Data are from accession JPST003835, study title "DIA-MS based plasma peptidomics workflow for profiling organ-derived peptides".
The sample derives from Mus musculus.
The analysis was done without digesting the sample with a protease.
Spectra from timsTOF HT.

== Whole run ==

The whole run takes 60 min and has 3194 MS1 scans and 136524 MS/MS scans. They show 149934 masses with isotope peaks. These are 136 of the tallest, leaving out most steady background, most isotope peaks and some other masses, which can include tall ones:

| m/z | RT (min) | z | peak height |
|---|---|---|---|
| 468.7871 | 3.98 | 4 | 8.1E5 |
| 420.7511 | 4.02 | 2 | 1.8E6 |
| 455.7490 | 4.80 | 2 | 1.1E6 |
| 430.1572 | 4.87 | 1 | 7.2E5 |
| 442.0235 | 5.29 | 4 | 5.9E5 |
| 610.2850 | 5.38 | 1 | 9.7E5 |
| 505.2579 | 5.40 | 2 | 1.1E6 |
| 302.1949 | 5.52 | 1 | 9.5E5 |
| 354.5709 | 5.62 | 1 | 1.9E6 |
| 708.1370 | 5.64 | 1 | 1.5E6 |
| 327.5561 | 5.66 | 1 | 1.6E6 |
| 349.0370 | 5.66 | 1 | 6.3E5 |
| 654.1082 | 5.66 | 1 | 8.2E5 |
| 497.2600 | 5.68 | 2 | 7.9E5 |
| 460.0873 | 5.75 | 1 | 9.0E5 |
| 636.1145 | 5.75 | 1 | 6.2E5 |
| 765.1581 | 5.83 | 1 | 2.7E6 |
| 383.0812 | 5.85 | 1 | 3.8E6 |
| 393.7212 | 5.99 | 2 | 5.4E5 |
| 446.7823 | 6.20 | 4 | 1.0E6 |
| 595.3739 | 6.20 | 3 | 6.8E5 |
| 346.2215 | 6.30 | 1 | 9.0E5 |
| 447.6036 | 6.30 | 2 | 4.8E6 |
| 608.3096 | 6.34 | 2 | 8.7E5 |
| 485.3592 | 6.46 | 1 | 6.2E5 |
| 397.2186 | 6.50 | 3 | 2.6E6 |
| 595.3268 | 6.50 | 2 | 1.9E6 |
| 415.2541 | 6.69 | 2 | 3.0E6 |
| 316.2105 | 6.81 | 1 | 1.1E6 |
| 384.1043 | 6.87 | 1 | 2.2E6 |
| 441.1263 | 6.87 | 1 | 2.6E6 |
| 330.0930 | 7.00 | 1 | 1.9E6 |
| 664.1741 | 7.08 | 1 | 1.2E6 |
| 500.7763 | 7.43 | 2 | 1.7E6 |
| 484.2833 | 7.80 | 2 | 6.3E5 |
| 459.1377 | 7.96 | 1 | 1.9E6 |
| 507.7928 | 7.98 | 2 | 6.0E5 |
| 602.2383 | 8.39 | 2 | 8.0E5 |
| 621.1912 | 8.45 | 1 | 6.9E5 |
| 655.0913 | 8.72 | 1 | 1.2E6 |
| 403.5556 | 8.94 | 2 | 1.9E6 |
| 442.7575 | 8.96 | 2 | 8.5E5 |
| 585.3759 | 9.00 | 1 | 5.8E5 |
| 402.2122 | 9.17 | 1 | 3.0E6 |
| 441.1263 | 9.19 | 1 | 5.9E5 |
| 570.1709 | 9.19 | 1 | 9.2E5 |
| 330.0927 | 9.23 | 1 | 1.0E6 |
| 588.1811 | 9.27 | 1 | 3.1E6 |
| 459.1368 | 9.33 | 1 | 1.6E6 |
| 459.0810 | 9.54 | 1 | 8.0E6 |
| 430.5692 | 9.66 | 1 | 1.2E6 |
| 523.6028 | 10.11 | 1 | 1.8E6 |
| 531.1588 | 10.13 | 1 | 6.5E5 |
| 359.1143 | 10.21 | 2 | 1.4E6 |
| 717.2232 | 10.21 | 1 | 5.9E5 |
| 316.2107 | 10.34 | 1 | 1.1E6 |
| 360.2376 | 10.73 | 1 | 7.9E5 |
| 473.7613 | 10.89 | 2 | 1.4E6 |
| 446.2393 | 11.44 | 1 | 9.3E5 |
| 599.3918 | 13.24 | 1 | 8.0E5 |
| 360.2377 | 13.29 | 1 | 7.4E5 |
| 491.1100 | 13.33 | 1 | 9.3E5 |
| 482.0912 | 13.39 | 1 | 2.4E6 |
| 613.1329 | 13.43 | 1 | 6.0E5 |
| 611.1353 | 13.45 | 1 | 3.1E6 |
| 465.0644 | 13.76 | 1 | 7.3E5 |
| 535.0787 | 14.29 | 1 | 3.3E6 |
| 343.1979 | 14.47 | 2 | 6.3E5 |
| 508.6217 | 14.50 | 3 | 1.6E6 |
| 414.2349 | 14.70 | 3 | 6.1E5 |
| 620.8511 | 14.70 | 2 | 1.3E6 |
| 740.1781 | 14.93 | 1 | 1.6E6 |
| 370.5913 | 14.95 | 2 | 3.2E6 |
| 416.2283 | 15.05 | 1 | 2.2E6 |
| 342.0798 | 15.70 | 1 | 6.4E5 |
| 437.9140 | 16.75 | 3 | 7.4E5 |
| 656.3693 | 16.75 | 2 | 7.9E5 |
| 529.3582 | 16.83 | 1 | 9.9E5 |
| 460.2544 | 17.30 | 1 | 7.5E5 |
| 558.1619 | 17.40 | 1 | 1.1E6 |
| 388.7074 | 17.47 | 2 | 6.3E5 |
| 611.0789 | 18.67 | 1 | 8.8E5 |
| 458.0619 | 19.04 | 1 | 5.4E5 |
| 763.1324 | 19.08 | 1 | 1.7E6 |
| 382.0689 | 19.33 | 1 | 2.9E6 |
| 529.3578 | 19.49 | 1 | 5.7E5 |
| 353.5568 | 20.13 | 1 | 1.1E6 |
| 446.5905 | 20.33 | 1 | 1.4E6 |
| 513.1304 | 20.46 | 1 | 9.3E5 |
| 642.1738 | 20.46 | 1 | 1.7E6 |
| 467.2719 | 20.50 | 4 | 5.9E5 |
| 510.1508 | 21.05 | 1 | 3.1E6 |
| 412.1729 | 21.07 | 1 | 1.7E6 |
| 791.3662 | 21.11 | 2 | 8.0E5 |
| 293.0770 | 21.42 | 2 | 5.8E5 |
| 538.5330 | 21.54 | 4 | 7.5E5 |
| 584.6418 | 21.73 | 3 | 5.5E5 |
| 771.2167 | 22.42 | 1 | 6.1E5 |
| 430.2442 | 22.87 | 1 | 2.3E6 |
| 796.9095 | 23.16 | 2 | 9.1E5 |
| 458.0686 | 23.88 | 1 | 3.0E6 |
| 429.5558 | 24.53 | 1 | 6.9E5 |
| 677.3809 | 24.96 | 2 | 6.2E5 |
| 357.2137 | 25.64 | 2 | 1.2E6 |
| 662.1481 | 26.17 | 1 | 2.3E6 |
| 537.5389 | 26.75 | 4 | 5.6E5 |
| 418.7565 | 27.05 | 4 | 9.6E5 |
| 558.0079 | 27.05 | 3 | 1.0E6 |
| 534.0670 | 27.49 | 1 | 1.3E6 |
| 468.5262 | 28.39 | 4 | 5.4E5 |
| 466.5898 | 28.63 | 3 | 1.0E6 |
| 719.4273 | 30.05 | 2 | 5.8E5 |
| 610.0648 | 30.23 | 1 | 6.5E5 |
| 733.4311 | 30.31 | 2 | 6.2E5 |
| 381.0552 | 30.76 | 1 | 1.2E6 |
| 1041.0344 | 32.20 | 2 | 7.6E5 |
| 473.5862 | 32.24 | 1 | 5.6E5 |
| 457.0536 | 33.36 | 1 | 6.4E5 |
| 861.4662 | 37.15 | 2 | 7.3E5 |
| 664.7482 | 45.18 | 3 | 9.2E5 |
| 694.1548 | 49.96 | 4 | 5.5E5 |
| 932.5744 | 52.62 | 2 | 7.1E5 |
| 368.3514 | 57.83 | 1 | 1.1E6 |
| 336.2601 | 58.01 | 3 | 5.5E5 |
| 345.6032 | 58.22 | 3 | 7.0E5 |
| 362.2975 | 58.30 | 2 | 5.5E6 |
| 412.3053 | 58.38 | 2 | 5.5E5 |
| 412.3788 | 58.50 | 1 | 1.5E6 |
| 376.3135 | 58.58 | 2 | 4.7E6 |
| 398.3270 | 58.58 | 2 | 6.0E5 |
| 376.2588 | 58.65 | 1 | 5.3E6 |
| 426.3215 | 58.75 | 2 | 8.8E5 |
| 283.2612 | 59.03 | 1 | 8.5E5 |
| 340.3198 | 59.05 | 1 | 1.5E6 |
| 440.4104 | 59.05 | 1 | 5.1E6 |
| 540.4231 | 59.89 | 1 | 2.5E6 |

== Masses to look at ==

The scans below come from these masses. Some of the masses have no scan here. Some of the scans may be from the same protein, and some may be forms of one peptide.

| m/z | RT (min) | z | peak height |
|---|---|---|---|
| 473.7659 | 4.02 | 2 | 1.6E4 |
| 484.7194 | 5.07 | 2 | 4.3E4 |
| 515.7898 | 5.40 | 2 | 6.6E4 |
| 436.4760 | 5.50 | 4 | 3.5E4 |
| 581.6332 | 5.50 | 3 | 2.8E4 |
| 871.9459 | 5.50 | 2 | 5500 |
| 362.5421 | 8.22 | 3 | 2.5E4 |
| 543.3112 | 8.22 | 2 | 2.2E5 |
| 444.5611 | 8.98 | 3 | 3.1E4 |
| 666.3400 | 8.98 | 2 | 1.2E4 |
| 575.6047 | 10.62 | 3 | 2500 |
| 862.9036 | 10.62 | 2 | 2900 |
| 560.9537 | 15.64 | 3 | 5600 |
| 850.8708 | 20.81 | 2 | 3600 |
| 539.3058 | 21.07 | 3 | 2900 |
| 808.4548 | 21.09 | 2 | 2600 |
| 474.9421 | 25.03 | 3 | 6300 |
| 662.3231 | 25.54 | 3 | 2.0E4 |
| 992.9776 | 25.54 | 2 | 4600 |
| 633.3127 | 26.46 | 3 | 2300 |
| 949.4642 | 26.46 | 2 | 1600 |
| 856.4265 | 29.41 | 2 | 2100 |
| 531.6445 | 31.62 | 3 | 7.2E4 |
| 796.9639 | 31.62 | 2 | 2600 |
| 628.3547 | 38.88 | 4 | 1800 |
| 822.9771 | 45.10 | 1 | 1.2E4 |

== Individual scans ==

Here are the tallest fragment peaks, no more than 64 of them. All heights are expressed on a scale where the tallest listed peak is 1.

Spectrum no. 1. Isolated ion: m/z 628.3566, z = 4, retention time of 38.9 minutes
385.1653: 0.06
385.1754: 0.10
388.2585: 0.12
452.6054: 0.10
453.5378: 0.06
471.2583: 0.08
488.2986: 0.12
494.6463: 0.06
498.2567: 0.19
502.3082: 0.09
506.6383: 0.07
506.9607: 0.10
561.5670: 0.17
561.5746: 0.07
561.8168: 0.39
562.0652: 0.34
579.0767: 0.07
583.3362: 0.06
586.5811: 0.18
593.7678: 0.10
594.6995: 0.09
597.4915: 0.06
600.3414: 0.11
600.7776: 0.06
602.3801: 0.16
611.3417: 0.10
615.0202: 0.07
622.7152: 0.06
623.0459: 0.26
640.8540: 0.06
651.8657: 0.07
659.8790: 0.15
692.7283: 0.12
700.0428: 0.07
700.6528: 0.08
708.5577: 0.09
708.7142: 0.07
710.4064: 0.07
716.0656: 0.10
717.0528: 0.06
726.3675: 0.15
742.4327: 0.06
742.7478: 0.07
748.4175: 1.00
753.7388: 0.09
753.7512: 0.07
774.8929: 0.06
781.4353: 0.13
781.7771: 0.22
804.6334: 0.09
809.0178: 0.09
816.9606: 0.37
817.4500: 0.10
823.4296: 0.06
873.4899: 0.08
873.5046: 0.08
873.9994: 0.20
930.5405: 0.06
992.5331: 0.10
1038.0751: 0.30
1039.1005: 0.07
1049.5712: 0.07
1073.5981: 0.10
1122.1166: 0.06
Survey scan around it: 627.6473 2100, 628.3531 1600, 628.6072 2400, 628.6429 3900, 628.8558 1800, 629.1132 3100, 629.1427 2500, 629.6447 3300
Suggested sequence: APVPASELLDAKILSRAQFDQLK
Chance of being right: 0.90
Source protein: Plectin (Plec, Q9QXS1)
Assigned peaks: 385.18 (internal-PASE) | 388.26 (y3) | 498.26 (internal-PASEL) | 506.64 (y13(3+)) | 561.57 (y20(4+)) | 561.82 (y20(4+) iso1) | 562.07 (y20(4+) iso2) | 611.34 (internal-PASELL) | 659.88 (y11(2+)) | 716.07 (y19(3+)) | 748.42 (y20(3+)) | 781.44 (y21(3+)) | 816.96 (y14(2+)) | 873.50 (y15(2+)) | 1038.08 (y18(2+)) | 1073.60 (y19(2+)) | 1122.12 (y20(2+))

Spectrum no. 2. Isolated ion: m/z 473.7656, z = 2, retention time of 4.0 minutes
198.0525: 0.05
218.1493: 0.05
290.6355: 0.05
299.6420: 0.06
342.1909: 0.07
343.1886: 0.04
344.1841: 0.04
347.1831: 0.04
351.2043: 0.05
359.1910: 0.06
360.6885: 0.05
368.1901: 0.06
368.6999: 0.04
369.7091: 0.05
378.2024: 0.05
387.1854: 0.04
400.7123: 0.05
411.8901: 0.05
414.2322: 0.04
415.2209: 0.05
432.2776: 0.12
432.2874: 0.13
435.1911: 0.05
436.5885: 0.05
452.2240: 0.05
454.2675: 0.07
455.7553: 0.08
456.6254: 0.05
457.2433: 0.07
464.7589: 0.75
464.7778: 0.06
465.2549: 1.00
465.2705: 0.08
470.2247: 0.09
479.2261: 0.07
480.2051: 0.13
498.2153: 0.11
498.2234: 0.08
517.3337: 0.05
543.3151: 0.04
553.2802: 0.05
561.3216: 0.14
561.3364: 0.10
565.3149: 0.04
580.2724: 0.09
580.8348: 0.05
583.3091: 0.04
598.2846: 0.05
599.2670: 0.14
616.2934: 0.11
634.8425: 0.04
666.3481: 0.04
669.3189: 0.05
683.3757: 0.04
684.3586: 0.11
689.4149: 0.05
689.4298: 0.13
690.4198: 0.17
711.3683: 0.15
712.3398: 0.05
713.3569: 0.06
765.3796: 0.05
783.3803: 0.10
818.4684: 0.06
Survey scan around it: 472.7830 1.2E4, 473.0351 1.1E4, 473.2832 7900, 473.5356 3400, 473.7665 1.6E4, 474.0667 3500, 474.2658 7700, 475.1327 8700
Suggested sequence: QEKETIAK
Chance of being right: 0.99
Source protein: ATP synthase peripheral stalk subunit b, mitochondrial (Atp5pb, Q9CQQ7)
Assigned peaks: 218.15 (y2) | 299.64 (b5-H2O(2+)) | 359.19 (internal-KET) | 368.19 (b3-H2O) | 387.19 (internal-EKE) | 400.71 (b7(2+)) | 415.22 (internal-ETIA) | 432.28 (y4) | 464.76 (prec-H2O(2+)) | 465.25 (prec-NH3(2+)) | 498.22 (b4-NH3) | 543.32 (y5-H2O) | 561.32 (y5) | 598.28 (b5-H2O) | 599.27 (b5-NH3) | 616.29 (b5) | 689.41 (y6) | 711.37 (b6-H2O) | 712.34 (b6-NH3) | 783.38 (b7-NH3) | 818.47 (y7)

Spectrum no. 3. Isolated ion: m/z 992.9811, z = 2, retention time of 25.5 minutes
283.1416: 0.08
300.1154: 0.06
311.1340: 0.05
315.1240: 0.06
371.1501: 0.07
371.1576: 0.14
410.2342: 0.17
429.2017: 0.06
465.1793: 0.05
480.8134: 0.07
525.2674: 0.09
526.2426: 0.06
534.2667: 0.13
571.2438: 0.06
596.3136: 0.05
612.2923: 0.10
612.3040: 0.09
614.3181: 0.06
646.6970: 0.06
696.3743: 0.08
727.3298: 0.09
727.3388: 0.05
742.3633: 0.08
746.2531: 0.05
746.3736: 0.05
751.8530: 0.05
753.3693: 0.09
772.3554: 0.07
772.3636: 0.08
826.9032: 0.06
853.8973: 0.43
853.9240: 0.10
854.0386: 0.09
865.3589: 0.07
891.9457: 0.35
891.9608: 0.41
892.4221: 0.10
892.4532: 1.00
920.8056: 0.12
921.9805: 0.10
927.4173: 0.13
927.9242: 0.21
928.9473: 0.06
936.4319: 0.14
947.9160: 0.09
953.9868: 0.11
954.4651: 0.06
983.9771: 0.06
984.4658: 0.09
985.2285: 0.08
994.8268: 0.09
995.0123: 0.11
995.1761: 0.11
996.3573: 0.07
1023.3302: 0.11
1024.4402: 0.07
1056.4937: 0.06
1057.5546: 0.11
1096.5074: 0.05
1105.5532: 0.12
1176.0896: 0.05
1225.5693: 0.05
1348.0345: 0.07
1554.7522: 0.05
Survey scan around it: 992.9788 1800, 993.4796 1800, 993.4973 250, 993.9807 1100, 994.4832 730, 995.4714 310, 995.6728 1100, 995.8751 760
Suggested sequence: SDPALQDAGDTSKKEYFI
Chance of being right: 0.90
Source protein: Glycophorin-C (Gypc, Q78HU7)
Assigned peaks: 300.12 (b3) | 371.16 (b4) | 525.27 (internal-PALQD) | 612.30 (b6) | 727.33 (b7) | 742.36 (y13-H2O(2+)) | 772.36 (b15(2+)) | 853.90 (b16(2+)) | 891.95 (y16(2+)) | 927.42 (b17(2+)) | 927.92 (b17(2+) iso1) | 983.98 (prec-H2O(2+)) | 984.47 (prec-NH3(2+))

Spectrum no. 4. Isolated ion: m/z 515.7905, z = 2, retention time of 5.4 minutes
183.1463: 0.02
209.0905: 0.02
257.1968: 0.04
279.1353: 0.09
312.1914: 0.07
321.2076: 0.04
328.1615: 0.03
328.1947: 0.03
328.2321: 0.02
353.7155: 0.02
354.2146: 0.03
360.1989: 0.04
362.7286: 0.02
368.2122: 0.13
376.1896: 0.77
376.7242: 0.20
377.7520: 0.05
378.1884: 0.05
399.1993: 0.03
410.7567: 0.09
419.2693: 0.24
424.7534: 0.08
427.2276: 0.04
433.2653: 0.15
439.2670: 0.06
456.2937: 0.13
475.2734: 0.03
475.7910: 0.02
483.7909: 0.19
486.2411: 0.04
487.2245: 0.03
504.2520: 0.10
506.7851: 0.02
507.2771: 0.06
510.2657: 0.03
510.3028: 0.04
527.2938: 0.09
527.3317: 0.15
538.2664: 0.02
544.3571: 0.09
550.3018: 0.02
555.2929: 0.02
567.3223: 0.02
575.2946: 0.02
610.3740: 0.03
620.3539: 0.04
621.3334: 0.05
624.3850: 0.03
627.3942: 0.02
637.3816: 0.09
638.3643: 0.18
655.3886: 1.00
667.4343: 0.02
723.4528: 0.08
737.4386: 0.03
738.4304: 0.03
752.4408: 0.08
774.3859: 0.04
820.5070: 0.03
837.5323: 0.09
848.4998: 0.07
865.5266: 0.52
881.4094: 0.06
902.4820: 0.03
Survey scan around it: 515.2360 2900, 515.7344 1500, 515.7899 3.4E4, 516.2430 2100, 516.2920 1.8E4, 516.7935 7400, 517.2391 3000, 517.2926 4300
Suggested sequence: KKAQAQPIM(ox)
Chance of being right: 0.99
Source protein: ATP synthase peripheral stalk subunit b, mitochondrial (Atp5pb, Q9CQQ7)
Assigned peaks: 257.20 (b2) | 279.14 (y2) | 312.19 (y3-CH4SO) | 328.16 (internal-QAQ) | 328.19 (b6(2+)) | 328.23 (b3) | 368.21 (b7-NH3(2+)) | 376.19 (y3) | 376.72 (b7(2+)) | 399.20 (internal-AQAQ) | 424.75 (b8-NH3(2+)) | 433.27 (b8(2+)) | 439.27 (b4-NH3) | 456.29 (b4) | 483.79 (prec-CH4SO(2+)) | 486.24 (y4-H2O) | 487.22 (y4-NH3) | 504.25 (y4) | 506.79 (prec-H2O(2+)) | 507.28 (prec-NH3(2+)) | 510.30 (b5-NH3) | 527.33 (b5) | 575.29 (y5) | 627.39 (a6) | 637.38 (b6-H2O) | 638.36 (b6-NH3) | 655.39 (b6) | 752.44 (b7) | 774.39 (y7) | 837.53 (a8) | 848.50 (b8-NH3) | 865.53 (b8) | 902.48 (y8)

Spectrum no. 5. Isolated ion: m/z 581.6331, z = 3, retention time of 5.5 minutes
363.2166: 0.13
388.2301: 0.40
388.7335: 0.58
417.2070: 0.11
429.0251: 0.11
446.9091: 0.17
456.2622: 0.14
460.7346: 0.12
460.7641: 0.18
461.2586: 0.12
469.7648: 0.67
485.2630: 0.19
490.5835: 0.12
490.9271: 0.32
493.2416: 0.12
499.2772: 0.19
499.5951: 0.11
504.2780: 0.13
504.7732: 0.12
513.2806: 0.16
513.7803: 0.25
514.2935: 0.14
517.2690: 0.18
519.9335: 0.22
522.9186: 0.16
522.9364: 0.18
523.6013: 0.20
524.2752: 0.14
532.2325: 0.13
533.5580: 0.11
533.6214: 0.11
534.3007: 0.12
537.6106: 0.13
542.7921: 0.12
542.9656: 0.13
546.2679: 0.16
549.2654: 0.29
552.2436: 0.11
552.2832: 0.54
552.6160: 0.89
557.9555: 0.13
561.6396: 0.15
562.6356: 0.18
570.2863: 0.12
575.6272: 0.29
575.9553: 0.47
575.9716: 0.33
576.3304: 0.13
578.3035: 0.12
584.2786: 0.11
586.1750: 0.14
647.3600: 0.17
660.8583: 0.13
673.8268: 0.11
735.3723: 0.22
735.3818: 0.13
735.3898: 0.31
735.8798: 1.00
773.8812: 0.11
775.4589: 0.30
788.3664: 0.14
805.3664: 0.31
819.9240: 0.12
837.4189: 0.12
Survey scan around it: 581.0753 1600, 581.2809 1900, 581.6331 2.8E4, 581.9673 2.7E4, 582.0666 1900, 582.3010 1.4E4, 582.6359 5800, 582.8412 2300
Suggested sequence: SGFRKAKYSGGKSDPSA
Chance of being right: 0.90
Source protein: Glutamate--cysteine ligase catalytic subunit (Gclc, P97494)
Assigned peaks: 388.23 (b7(2+)) | 460.76 (b8-H2O(2+)) | 461.26 (b8-NH3(2+)) | 469.76 (b8(2+)) | 504.28 (b9-H2O(2+)) | 504.77 (b9-NH3(2+)) | 513.28 (b9(2+)) | 575.63 (prec-H2O(3+)) | 575.96 (prec-NH3(3+)) | 576.33 (b5) | 584.28 (y12(2+)) | 647.36 (b6) | 735.38 (b14(2+)) | 775.46 (b7) | 805.37 (y9) | 819.92 (y16-NH3(2+))

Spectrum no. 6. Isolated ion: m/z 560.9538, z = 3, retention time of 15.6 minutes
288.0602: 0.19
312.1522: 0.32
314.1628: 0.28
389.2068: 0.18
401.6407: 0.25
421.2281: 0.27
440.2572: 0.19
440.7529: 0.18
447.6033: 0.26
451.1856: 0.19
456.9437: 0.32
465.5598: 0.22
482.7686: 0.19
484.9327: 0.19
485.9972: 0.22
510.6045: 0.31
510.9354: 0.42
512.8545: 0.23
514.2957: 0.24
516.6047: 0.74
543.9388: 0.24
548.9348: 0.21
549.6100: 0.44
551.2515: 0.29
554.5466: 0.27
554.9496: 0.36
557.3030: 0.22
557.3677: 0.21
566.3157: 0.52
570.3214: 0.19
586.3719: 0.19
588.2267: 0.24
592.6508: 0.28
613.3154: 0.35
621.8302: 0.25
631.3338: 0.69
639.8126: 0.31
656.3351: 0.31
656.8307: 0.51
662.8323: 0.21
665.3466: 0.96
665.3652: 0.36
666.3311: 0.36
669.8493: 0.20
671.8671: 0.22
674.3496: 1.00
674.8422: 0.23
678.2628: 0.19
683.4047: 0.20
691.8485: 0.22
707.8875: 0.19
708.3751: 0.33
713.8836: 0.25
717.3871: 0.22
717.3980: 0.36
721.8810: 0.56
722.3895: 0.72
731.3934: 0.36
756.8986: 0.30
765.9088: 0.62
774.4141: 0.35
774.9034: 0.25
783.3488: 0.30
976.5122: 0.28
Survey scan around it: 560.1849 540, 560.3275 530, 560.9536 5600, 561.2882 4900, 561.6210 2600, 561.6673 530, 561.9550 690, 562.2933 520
Suggested sequence: QTQKSKPVFSESLSD
Chance of being right: 0.60
Source protein: Mitochondrial import inner membrane translocase subunit Tim8 A (Timm8a1, Q9WVA2), if the peptide is right
Assigned peaks: 440.26 (b8-H2O(2+)) | 440.75 (b8-NH3(2+)) | 451.19 (internal-FSES) | 554.95 (prec-H2O(3+)) | 557.30 (b10-H2O(2+)) | 566.32 (b10(2+)) | 621.83 (b11-H2O(2+)) | 665.35 (b12-H2O(2+)) | 674.35 (b12(2+)) | 721.88 (b13-H2O(2+)) | 722.39 (b13-NH3(2+)) | 765.91 (b14-NH3(2+)) | 774.41 (b14(2+))

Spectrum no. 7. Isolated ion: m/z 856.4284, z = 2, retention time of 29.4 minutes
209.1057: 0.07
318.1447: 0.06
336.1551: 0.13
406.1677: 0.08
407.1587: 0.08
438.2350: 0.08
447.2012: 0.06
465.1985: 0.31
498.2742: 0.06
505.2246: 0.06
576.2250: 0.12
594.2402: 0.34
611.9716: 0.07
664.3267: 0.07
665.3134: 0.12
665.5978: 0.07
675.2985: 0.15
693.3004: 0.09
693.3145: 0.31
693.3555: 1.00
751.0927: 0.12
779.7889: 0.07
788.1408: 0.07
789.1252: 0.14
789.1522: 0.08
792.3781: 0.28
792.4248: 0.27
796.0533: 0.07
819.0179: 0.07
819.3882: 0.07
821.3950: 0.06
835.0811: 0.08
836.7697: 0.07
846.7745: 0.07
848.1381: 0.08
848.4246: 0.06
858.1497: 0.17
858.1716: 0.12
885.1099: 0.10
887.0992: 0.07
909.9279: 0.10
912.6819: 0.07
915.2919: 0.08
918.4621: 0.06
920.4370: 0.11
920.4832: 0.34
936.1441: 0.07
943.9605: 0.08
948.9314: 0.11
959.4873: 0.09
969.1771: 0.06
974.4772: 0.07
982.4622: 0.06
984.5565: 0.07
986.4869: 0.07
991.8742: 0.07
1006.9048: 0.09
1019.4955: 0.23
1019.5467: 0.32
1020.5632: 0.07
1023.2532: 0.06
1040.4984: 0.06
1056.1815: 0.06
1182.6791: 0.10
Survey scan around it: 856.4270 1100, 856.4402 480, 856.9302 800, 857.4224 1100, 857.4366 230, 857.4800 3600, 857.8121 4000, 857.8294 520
Suggested sequence: STFEEVVQVPSAYQK
Chance of being right: 0.99
Source protein: Src substrate cortactin (Cttn, Q60598)
Assigned peaks: 318.14 (b3-H2O) | 336.16 (b3) | 438.24 (y3) | 465.20 (b4) | 576.23 (b5-H2O) | 594.24 (b5) | 665.31 (a6) | 675.30 (b6-H2O) | 693.31 (b6) | 693.36 (y6) | 792.38 (b7) | 792.42 (y7) | 920.44 (b8) | 920.48 (y8) | 1019.50 (b9) | 1019.55 (y9)

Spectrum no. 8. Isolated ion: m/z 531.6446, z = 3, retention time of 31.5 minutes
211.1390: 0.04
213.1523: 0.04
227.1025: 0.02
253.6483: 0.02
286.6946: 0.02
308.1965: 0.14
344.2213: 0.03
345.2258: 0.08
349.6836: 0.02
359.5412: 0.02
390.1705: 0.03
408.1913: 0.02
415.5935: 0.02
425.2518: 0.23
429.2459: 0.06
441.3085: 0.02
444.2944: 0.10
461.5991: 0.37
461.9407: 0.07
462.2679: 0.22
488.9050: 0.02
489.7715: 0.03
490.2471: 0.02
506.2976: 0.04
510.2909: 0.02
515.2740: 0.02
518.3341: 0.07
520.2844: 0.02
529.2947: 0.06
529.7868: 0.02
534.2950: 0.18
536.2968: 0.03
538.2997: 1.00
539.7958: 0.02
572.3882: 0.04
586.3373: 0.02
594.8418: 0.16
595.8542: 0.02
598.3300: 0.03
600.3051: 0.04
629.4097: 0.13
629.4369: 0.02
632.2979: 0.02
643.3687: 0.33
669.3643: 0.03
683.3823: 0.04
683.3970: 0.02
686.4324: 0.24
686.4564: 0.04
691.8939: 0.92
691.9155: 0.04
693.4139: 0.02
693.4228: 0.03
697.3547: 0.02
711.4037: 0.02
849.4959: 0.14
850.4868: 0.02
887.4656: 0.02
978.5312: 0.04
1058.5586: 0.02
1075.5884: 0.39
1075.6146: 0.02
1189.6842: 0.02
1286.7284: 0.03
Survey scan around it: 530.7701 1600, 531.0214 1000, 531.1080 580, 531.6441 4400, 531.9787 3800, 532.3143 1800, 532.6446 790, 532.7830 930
Suggested sequence: PLPPLPEYGGKVRLG
Chance of being right: 0.99
Source protein: ATP synthase peripheral stalk subunit b, mitochondrial (Atp5pb, Q9CQQ7)
Assigned peaks: 227.10 (internal-PE) | 286.69 (y5(2+)) | 308.20 (b3) | 345.23 (y3) | 425.25 (y8(2+)) | 429.25 (y12(3+)) | 444.29 (y4) | 461.60 (y13(3+)) | 489.77 (y9(2+)) | 518.33 (b5) | 529.29 (y10-H2O(2+)) | 529.79 (y10-NH3(2+)) | 534.30 (internal-PPLPE) | 538.30 (y10(2+)) | 572.39 (y5) | 594.84 (y11(2+)) | 600.31 (internal-PLPEY) | 629.41 (y6) | 643.37 (y12(2+)) | 683.38 (y13-NH3(2+)) | 686.43 (y7) | 691.89 (y13(2+)) | 697.35 (internal-PPLPEY) | 849.50 (y8) | 978.53 (y9) | 1058.56 (y10-NH3) | 1075.59 (y10)

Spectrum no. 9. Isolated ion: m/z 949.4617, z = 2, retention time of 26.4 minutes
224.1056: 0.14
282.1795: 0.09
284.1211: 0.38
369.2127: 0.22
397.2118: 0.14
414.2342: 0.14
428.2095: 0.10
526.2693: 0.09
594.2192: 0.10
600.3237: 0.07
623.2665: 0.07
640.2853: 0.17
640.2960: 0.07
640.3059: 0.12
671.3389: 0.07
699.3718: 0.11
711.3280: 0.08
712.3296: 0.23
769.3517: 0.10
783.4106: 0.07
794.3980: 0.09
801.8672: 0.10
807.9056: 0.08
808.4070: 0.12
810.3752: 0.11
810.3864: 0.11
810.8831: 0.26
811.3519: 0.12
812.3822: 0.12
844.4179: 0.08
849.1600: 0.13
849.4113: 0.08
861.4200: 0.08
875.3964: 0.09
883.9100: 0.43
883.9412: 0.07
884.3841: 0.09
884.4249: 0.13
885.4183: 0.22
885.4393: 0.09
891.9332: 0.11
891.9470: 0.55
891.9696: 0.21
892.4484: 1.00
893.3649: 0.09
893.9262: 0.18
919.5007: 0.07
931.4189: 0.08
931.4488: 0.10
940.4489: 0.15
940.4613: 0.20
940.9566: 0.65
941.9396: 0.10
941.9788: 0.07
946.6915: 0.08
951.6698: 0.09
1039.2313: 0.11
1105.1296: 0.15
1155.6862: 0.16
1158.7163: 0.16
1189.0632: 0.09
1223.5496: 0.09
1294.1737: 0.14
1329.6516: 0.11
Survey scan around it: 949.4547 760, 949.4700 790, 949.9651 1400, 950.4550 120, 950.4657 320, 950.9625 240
Compared with scan 3, the neutral mass is about 87.04 Da lighter. Recurring here: that scan's y16(2+). Moved by the same mass, divided by the ion's charge: scan 3's b4 to 284.12 (b3 here), b7 to 640.30 (b6 here), b16(2+) to 810.39 (b15(2+) here), b17(2+) to 883.91 (b16(2+) here).
Suggested sequence: DPALQDAGDTSKKEYFI
Chance of being right: 0.99
Source protein: Glycophorin-C (Gypc, Q78HU7)
Assigned peaks: 282.18 (internal-PAL) | 284.12 (b3) | 369.21 (a4) | 397.21 (b4) | 623.27 (b6-NH3) | 640.30 (b6) | 699.37 (y5) | 711.33 (b7) | 801.87 (b15-NH3(2+)) | 807.91 (y14(2+)) | 808.41 (y14(2+) iso1) | 810.39 (b15(2+)) | 875.40 (b16-NH3(2+)) | 883.91 (b16(2+)) | 891.95 (y16(2+)) | 892.45 (y16(2+) iso1) | 940.46 (prec-H2O(2+)) | 940.96 (prec-NH3(2+))

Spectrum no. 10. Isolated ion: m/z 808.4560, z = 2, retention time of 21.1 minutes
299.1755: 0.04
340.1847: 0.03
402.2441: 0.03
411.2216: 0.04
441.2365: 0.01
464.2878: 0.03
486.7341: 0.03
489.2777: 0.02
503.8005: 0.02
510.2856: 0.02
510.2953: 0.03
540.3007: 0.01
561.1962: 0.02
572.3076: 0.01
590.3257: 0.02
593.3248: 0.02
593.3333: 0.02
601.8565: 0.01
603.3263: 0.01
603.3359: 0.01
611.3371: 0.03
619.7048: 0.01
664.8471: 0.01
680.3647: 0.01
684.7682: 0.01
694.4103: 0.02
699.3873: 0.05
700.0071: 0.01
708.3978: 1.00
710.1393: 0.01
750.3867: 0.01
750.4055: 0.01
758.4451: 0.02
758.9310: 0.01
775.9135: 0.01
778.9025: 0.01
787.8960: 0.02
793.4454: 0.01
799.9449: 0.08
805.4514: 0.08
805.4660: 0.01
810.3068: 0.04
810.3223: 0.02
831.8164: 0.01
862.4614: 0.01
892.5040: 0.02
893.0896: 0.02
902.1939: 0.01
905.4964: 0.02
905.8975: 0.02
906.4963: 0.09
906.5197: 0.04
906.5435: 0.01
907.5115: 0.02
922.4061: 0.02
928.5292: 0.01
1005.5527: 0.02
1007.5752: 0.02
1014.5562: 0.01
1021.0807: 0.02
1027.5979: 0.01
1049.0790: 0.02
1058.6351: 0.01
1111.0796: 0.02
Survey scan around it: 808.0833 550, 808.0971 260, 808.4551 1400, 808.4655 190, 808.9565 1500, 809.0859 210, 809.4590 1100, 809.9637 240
Suggested sequence: TVPIEAVTSKTSNIR
Chance of being right: 0.99
Source protein: Src substrate cortactin (Cttn, Q60598)
Assigned peaks: 340.18 (internal-PIE) | 402.24 (y3) | 411.22 (internal-PIEA) | 489.28 (y4) | 540.30 (b5) | 572.31 (y5-H2O) | 590.33 (y5) | 593.33 (b6-H2O) | 603.33 (y11(2+)) | 611.34 (b6) | 664.85 (b13(2+)) | 699.39 (y13-H2O(2+)) | 708.40 (y13(2+)) | 793.45 (b8-H2O) | 799.94 (prec-NH3(2+)) | 805.45 (y7) | 906.50 (y8) | 1005.55 (y9)

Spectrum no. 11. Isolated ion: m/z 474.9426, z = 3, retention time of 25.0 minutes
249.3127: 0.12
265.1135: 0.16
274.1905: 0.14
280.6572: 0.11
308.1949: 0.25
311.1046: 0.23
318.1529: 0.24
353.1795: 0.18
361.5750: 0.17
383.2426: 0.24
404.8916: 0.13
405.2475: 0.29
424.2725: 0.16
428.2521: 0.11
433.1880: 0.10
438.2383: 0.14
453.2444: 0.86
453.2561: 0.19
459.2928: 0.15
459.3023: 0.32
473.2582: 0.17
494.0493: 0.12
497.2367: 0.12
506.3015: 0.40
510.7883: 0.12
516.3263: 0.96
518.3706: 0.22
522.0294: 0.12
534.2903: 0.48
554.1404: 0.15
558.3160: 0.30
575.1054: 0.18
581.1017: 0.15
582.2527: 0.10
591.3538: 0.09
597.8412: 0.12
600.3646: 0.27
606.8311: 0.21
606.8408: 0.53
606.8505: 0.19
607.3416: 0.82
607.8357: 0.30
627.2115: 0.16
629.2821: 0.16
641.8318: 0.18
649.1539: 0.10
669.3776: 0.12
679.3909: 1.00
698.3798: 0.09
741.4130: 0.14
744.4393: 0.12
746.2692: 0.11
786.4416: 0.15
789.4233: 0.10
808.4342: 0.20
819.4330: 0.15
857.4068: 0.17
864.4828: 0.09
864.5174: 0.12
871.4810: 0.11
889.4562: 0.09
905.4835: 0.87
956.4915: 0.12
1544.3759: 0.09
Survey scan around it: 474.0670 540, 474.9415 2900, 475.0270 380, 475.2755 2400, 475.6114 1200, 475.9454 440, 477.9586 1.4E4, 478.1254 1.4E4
Relative to scan 8, the neutral mass is about 170.11 Da lighter. The peaks in common include that scan's b3. Shifted by that mass: scan 8's y4 to 274.19 (y2 here), y6 to 459.30 (y4 here), y7 to 516.33 (y5 here), y8 to 679.39 (y6 here), y9 to 808.43 (y7 here).
Suggested sequence: PLPPLPEYGGKVR
Chance of being right: 0.99
Source protein: ATP synthase peripheral stalk subunit b, mitochondrial (Atp5pb, Q9CQQ7)
Assigned peaks: 274.19 (y2) | 308.19 (b3) | 405.25 (b4) | 453.24 (y8(2+)) | 459.30 (y4) | 516.33 (y5) | 534.29 (internal-PPLPE) | 558.32 (y10(2+)) | 597.84 (y11-H2O(2+)) | 606.84 (y11(2+)) | 679.39 (y6) | 744.44 (b7) | 808.43 (y7) | 905.48 (y8)

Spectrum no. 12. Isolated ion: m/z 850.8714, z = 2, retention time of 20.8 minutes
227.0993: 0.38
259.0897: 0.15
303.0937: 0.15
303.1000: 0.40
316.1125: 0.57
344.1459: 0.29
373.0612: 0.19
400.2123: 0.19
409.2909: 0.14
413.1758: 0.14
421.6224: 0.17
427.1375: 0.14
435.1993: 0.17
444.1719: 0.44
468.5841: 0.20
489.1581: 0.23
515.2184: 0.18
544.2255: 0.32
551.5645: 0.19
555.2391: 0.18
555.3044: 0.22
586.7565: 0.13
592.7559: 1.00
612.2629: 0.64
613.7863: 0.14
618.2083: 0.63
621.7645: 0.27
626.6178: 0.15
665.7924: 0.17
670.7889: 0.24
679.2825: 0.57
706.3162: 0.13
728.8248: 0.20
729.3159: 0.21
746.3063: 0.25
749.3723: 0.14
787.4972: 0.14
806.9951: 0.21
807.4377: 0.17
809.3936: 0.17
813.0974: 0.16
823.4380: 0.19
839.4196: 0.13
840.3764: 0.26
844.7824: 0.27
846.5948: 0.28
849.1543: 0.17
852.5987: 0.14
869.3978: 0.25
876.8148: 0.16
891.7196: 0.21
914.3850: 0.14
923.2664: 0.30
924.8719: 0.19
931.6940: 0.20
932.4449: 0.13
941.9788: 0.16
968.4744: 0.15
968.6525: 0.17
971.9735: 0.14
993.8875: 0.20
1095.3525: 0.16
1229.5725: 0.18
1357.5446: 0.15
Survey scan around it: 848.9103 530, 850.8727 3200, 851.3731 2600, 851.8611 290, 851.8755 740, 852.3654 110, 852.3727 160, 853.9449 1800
Suggested sequence: (ac)-MEGEEKPAQEADVEP
Chance of being right: 0.99
Source protein: TraB domain-containing protein (Trabd, Q99JY4)
Assigned peaks: 227.10 (y2-H2O) | 303.10 (b2) | 316.11 (internal-EGE) | 344.15 (internal-DVE) | 413.18 (b7-H2O(2+)) | 444.17 (internal-QEAD) | 489.16 (b4) | 612.26 (internal-PAQEAD) | 618.21 (b5) | 621.76 (b11(2+)) | 679.28 (b12(2+)) | 728.82 (b13(2+)) | 746.31 (b6) | 840.38 (y8-H2O) | 914.39 (b8) | 1357.54 (b12)

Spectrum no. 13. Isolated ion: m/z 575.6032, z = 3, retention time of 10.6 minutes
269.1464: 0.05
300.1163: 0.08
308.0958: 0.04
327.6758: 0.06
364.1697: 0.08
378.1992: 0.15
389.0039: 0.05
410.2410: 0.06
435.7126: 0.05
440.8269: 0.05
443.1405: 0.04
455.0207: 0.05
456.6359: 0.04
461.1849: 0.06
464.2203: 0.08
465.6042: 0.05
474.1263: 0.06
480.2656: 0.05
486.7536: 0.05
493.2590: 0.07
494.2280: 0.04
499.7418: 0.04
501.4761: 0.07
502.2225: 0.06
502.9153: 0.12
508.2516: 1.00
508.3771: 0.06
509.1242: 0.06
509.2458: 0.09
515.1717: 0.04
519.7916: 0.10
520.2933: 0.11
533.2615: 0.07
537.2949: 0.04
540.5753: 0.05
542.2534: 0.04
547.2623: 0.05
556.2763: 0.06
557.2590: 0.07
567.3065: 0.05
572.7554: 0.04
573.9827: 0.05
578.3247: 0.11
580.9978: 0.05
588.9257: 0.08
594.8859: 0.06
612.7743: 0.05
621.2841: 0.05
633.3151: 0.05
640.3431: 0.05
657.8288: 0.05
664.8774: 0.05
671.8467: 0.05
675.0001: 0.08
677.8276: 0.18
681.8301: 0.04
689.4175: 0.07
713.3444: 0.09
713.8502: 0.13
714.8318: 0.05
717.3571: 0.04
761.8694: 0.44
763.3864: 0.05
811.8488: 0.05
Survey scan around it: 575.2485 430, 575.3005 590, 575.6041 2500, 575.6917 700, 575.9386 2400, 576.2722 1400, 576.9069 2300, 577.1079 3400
Suggested sequence: SDPALQDAGDTSKKEY
Chance of being right: 0.99
Source protein: Glycophorin-C (Gypc, Q78HU7)
Assigned peaks: 300.12 (b3) | 327.68 (y5(2+)) | 378.20 (y6(2+)) | 410.24 (internal-PALQ) | 435.71 (y7(2+)) | 464.22 (y8(2+)) | 499.74 (y9(2+)) | 508.25 (y14(3+)) | 557.26 (y10(2+)) | 567.31 (y4) | 612.77 (y11-NH3(2+)) | 621.28 (y11(2+)) | 677.83 (y12(2+)) | 713.34 (y13(2+)) | 713.85 (y13(2+) iso1) | 761.87 (y14(2+))

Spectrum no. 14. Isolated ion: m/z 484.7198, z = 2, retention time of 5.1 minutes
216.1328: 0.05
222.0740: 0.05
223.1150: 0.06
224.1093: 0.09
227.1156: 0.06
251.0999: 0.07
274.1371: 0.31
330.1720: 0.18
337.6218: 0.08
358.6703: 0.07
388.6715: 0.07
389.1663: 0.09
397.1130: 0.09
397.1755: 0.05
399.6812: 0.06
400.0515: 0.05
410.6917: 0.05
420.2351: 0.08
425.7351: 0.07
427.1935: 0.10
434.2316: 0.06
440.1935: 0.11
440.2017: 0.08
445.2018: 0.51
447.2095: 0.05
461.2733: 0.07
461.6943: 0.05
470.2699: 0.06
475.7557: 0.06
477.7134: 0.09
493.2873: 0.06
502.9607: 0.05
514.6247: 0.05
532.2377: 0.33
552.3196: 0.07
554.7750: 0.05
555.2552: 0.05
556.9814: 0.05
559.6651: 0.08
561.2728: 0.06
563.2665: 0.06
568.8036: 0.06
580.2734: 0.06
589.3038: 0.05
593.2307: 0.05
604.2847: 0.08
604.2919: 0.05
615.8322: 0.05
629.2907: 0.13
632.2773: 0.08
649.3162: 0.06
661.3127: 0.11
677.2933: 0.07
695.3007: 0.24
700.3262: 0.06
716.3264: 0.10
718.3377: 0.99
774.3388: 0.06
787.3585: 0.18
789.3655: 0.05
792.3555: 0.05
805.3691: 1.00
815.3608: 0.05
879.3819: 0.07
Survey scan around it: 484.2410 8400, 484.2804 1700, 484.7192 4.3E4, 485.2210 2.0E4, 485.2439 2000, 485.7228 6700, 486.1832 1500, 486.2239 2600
Suggested sequence: YSGGKSDPSA
Chance of being right: 0.99
Source protein: Glutamate--cysteine ligase catalytic subunit (Gclc, P97494)
Assigned peaks: 216.13 (internal-KS) | 251.10 (b2) | 274.14 (y3) | 389.17 (y4) | 440.19 (b9(2+)) | 580.27 (b6) | 604.29 (y6) | 661.31 (y7) | 677.29 (b7-H2O) | 695.30 (b7) | 700.33 (y8-H2O) | 718.34 (y8) | 774.34 (b8-H2O) | 787.36 (y9-H2O) | 792.36 (b8) | 805.37 (y9) | 879.38 (b9)

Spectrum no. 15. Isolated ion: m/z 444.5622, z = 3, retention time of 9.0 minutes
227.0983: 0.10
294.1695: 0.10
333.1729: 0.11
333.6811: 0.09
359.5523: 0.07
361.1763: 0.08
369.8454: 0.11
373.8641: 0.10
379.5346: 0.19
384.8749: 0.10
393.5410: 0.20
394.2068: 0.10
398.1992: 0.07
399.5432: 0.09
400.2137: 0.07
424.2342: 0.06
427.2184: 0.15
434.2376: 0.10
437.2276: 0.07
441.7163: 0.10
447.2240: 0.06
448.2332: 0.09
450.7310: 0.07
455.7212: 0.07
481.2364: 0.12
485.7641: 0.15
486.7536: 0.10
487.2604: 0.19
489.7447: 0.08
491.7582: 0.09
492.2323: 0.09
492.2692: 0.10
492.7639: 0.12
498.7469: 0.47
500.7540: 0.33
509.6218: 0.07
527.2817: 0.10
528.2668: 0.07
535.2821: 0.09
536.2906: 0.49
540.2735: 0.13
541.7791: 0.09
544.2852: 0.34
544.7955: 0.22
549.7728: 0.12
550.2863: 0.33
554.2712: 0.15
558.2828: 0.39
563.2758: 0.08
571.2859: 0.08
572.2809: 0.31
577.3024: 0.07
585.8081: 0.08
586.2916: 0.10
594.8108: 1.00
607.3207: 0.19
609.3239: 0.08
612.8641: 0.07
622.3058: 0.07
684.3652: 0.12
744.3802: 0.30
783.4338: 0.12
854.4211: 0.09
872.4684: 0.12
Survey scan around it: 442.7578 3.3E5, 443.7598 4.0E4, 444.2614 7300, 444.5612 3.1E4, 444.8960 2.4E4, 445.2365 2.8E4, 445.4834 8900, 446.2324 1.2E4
Suggested sequence: (ac)-TTSQKHRDFVA
Chance of being right: 0.99
Source protein: Barrier-to-autointegration factor (Banf1, O54962)
Assigned peaks: 489.74 (b8-H2O(2+)) | 498.75 (b8(2+)) | 535.28 (y9-H2O(2+)) | 544.29 (y9(2+)) | 563.28 (b9-H2O(2+)) | 572.28 (b9(2+)) | 585.81 (y10-H2O(2+)) | 586.29 (y10-NH3(2+)) | 594.81 (y10(2+)) | 607.32 (y5) | 744.38 (y6) | 872.47 (y7)

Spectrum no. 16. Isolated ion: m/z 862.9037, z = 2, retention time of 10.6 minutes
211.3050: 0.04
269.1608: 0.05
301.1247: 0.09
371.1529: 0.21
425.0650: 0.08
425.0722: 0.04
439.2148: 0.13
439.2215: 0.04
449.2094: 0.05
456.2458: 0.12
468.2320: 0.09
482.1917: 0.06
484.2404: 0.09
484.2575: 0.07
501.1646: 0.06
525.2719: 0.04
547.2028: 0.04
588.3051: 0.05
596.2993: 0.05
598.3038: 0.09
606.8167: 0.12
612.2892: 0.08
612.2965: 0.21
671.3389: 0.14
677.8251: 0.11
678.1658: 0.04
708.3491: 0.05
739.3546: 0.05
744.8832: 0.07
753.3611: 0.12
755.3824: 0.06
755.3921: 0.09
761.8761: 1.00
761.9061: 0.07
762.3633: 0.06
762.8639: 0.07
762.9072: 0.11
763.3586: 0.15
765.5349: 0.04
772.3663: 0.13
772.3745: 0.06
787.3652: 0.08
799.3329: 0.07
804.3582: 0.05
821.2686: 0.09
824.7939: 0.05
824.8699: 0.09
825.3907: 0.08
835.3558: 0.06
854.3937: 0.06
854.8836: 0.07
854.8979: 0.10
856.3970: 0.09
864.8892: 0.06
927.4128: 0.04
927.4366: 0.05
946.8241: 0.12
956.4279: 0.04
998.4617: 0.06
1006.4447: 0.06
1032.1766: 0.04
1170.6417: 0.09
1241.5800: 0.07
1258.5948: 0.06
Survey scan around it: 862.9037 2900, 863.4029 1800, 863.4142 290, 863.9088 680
Against scan 3, the neutral mass is about 260.15 Da lighter. Recurring here: that scan's b4, b6 and b15(2+). Shifted by that mass, divided by the ion's charge: scan 3's y16(2+) to 761.88 (y14(2+) here).
Suggested sequence: SDPALQDAGDTSKKEY
Chance of being right: 0.99
Source protein: Glycophorin-C (Gypc, Q78HU7)
Assigned peaks: 371.15 (b4) | 439.22 (y3) | 456.25 (a5) | 484.24 (b5) | 596.30 (internal-PALQDA) | 612.29 (y11-H2O(2+)) | 612.30 (b6) | 677.83 (y12(2+)) | 753.36 (y14-NH3(2+)) | 755.39 (y6) | 761.88 (y14(2+)) | 763.36 (b15-H2O(2+)) | 772.37 (b15(2+)) | 854.39 (prec-NH3(2+)) | 854.90 (prec-NH3(2+) iso1) | 927.44 (y8) | 998.46 (y9) | 1241.58 (y11)

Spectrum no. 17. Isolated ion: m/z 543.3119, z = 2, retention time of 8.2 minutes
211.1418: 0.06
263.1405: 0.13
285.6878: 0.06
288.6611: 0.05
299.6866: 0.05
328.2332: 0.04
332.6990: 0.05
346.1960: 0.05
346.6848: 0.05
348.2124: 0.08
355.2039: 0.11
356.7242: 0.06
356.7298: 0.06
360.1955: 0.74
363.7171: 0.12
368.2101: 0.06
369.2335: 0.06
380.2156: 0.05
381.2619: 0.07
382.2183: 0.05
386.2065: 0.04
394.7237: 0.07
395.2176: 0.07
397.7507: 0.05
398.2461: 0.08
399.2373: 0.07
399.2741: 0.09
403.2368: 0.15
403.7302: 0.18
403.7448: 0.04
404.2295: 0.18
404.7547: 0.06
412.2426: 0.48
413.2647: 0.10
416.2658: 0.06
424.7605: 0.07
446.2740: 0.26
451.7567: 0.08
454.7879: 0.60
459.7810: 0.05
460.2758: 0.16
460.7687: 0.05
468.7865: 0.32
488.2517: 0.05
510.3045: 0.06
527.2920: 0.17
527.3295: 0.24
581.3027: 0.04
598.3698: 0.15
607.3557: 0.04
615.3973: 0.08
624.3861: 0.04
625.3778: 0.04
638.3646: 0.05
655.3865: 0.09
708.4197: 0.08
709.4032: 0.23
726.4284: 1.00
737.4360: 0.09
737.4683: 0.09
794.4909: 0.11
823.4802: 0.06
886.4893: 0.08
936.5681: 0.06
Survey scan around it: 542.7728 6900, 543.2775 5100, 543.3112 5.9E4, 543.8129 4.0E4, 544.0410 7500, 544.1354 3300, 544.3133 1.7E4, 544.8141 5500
Suggested sequence: AKKAQAQPIM
Chance of being right: 0.99
Source protein: ATP synthase peripheral stalk subunit b, mitochondrial (Atp5pb, Q9CQQ7)
Assigned peaks: 263.14 (y2) | 299.69 (b6(2+)) | 328.23 (b3) | 355.20 (b7-NH3(2+)) | 360.20 (y3) | 363.72 (b7(2+)) | 381.26 (b4-H2O) | 399.24 (internal-KAQA) | 399.27 (b4) | 403.24 (b8-H2O(2+)) | 403.73 (b8-NH3(2+)) | 404.23 (b8-NH3(2+) iso1) | 412.24 (b8(2+)) | 459.78 (b9-H2O(2+)) | 460.28 (b9-NH3(2+)) | 468.79 (b9(2+)) | 488.25 (y4) | 510.30 (b5-NH3) | 527.33 (b5) | 598.37 (b6) | 708.42 (b7-H2O) | 709.40 (b7-NH3) | 726.43 (b7) | 823.48 (b8) | 886.49 (y8) | 936.57 (b9)

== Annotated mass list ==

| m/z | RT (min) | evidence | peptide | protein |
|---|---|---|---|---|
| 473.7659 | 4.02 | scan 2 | QEKETIAK | Atp5pb |
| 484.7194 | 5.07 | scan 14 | YSGGKSDPSA | Gclc |
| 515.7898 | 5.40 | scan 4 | KKAQAQPIM(ox) | Atp5pb |
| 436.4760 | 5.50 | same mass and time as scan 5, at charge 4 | SGFRKAKYSGGKSDPSA | Gclc |
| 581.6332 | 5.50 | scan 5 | SGFRKAKYSGGKSDPSA | Gclc |
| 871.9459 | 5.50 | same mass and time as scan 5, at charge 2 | SGFRKAKYSGGKSDPSA | Gclc |
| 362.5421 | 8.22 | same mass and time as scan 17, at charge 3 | AKKAQAQPIM | Atp5pb |
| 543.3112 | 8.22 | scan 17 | AKKAQAQPIM | Atp5pb |
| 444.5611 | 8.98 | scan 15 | (ac)-TTSQKHRDFVA | Banf1 |
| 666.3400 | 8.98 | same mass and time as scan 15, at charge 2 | (ac)-TTSQKHRDFVA | Banf1 |
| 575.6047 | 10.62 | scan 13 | SDPALQDAGDTSKKEY | Gypc |
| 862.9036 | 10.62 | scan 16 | SDPALQDAGDTSKKEY | Gypc |
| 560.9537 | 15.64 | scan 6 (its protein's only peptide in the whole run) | QTQKSKPVFSESLSD (uncertain) | Timm8a1, if the peptide is right (rests on one peptide) |
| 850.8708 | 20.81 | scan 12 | (ac)-MEGEEKPAQEADVEP | Trabd |
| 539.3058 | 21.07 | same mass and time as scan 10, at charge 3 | TVPIEAVTSKTSNIR | Cttn |
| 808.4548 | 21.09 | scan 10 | TVPIEAVTSKTSNIR | Cttn |
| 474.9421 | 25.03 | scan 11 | PLPPLPEYGGKVR | Atp5pb |
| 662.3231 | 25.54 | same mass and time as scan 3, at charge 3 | SDPALQDAGDTSKKEYFI | Gypc |
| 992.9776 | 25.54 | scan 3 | SDPALQDAGDTSKKEYFI | Gypc |
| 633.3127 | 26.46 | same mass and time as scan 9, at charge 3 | DPALQDAGDTSKKEYFI | Gypc |
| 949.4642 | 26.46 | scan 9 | DPALQDAGDTSKKEYFI | Gypc |
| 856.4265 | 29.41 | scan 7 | STFEEVVQVPSAYQK | Cttn |
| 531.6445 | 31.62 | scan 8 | PLPPLPEYGGKVRLG | Atp5pb |
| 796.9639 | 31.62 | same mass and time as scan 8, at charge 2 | PLPPLPEYGGKVRLG | Atp5pb |
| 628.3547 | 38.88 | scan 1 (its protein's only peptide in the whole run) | APVPASELLDAKILSRAQFDQLK | Plec (rests on one peptide) |
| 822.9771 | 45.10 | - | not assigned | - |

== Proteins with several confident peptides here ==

- Scans 2, 4, 8, 11 and 17: 5 peptides of ATP synthase peripheral stalk subunit b, mitochondrial (Atp5pb, Q9CQQ7). These scans cover residues 43-57, 231-238 and 247-256 of its 256 residues.
- Scans 3, 9, 13 and 16: 3 peptides of Glycophorin-C (Gypc, Q78HU7). These scans cover residues 78-95 of its 95 residues.
- Scans 5 and 14: 2 peptides of Glutamate--cysteine ligase catalytic subunit (Gclc, P97494). These scans cover residues 621-637 of its 637 residues.
- Scans 7 and 10: 2 peptides of Src substrate cortactin (Cttn, Q60598). These scans cover residues 322-351 of its 546 residues.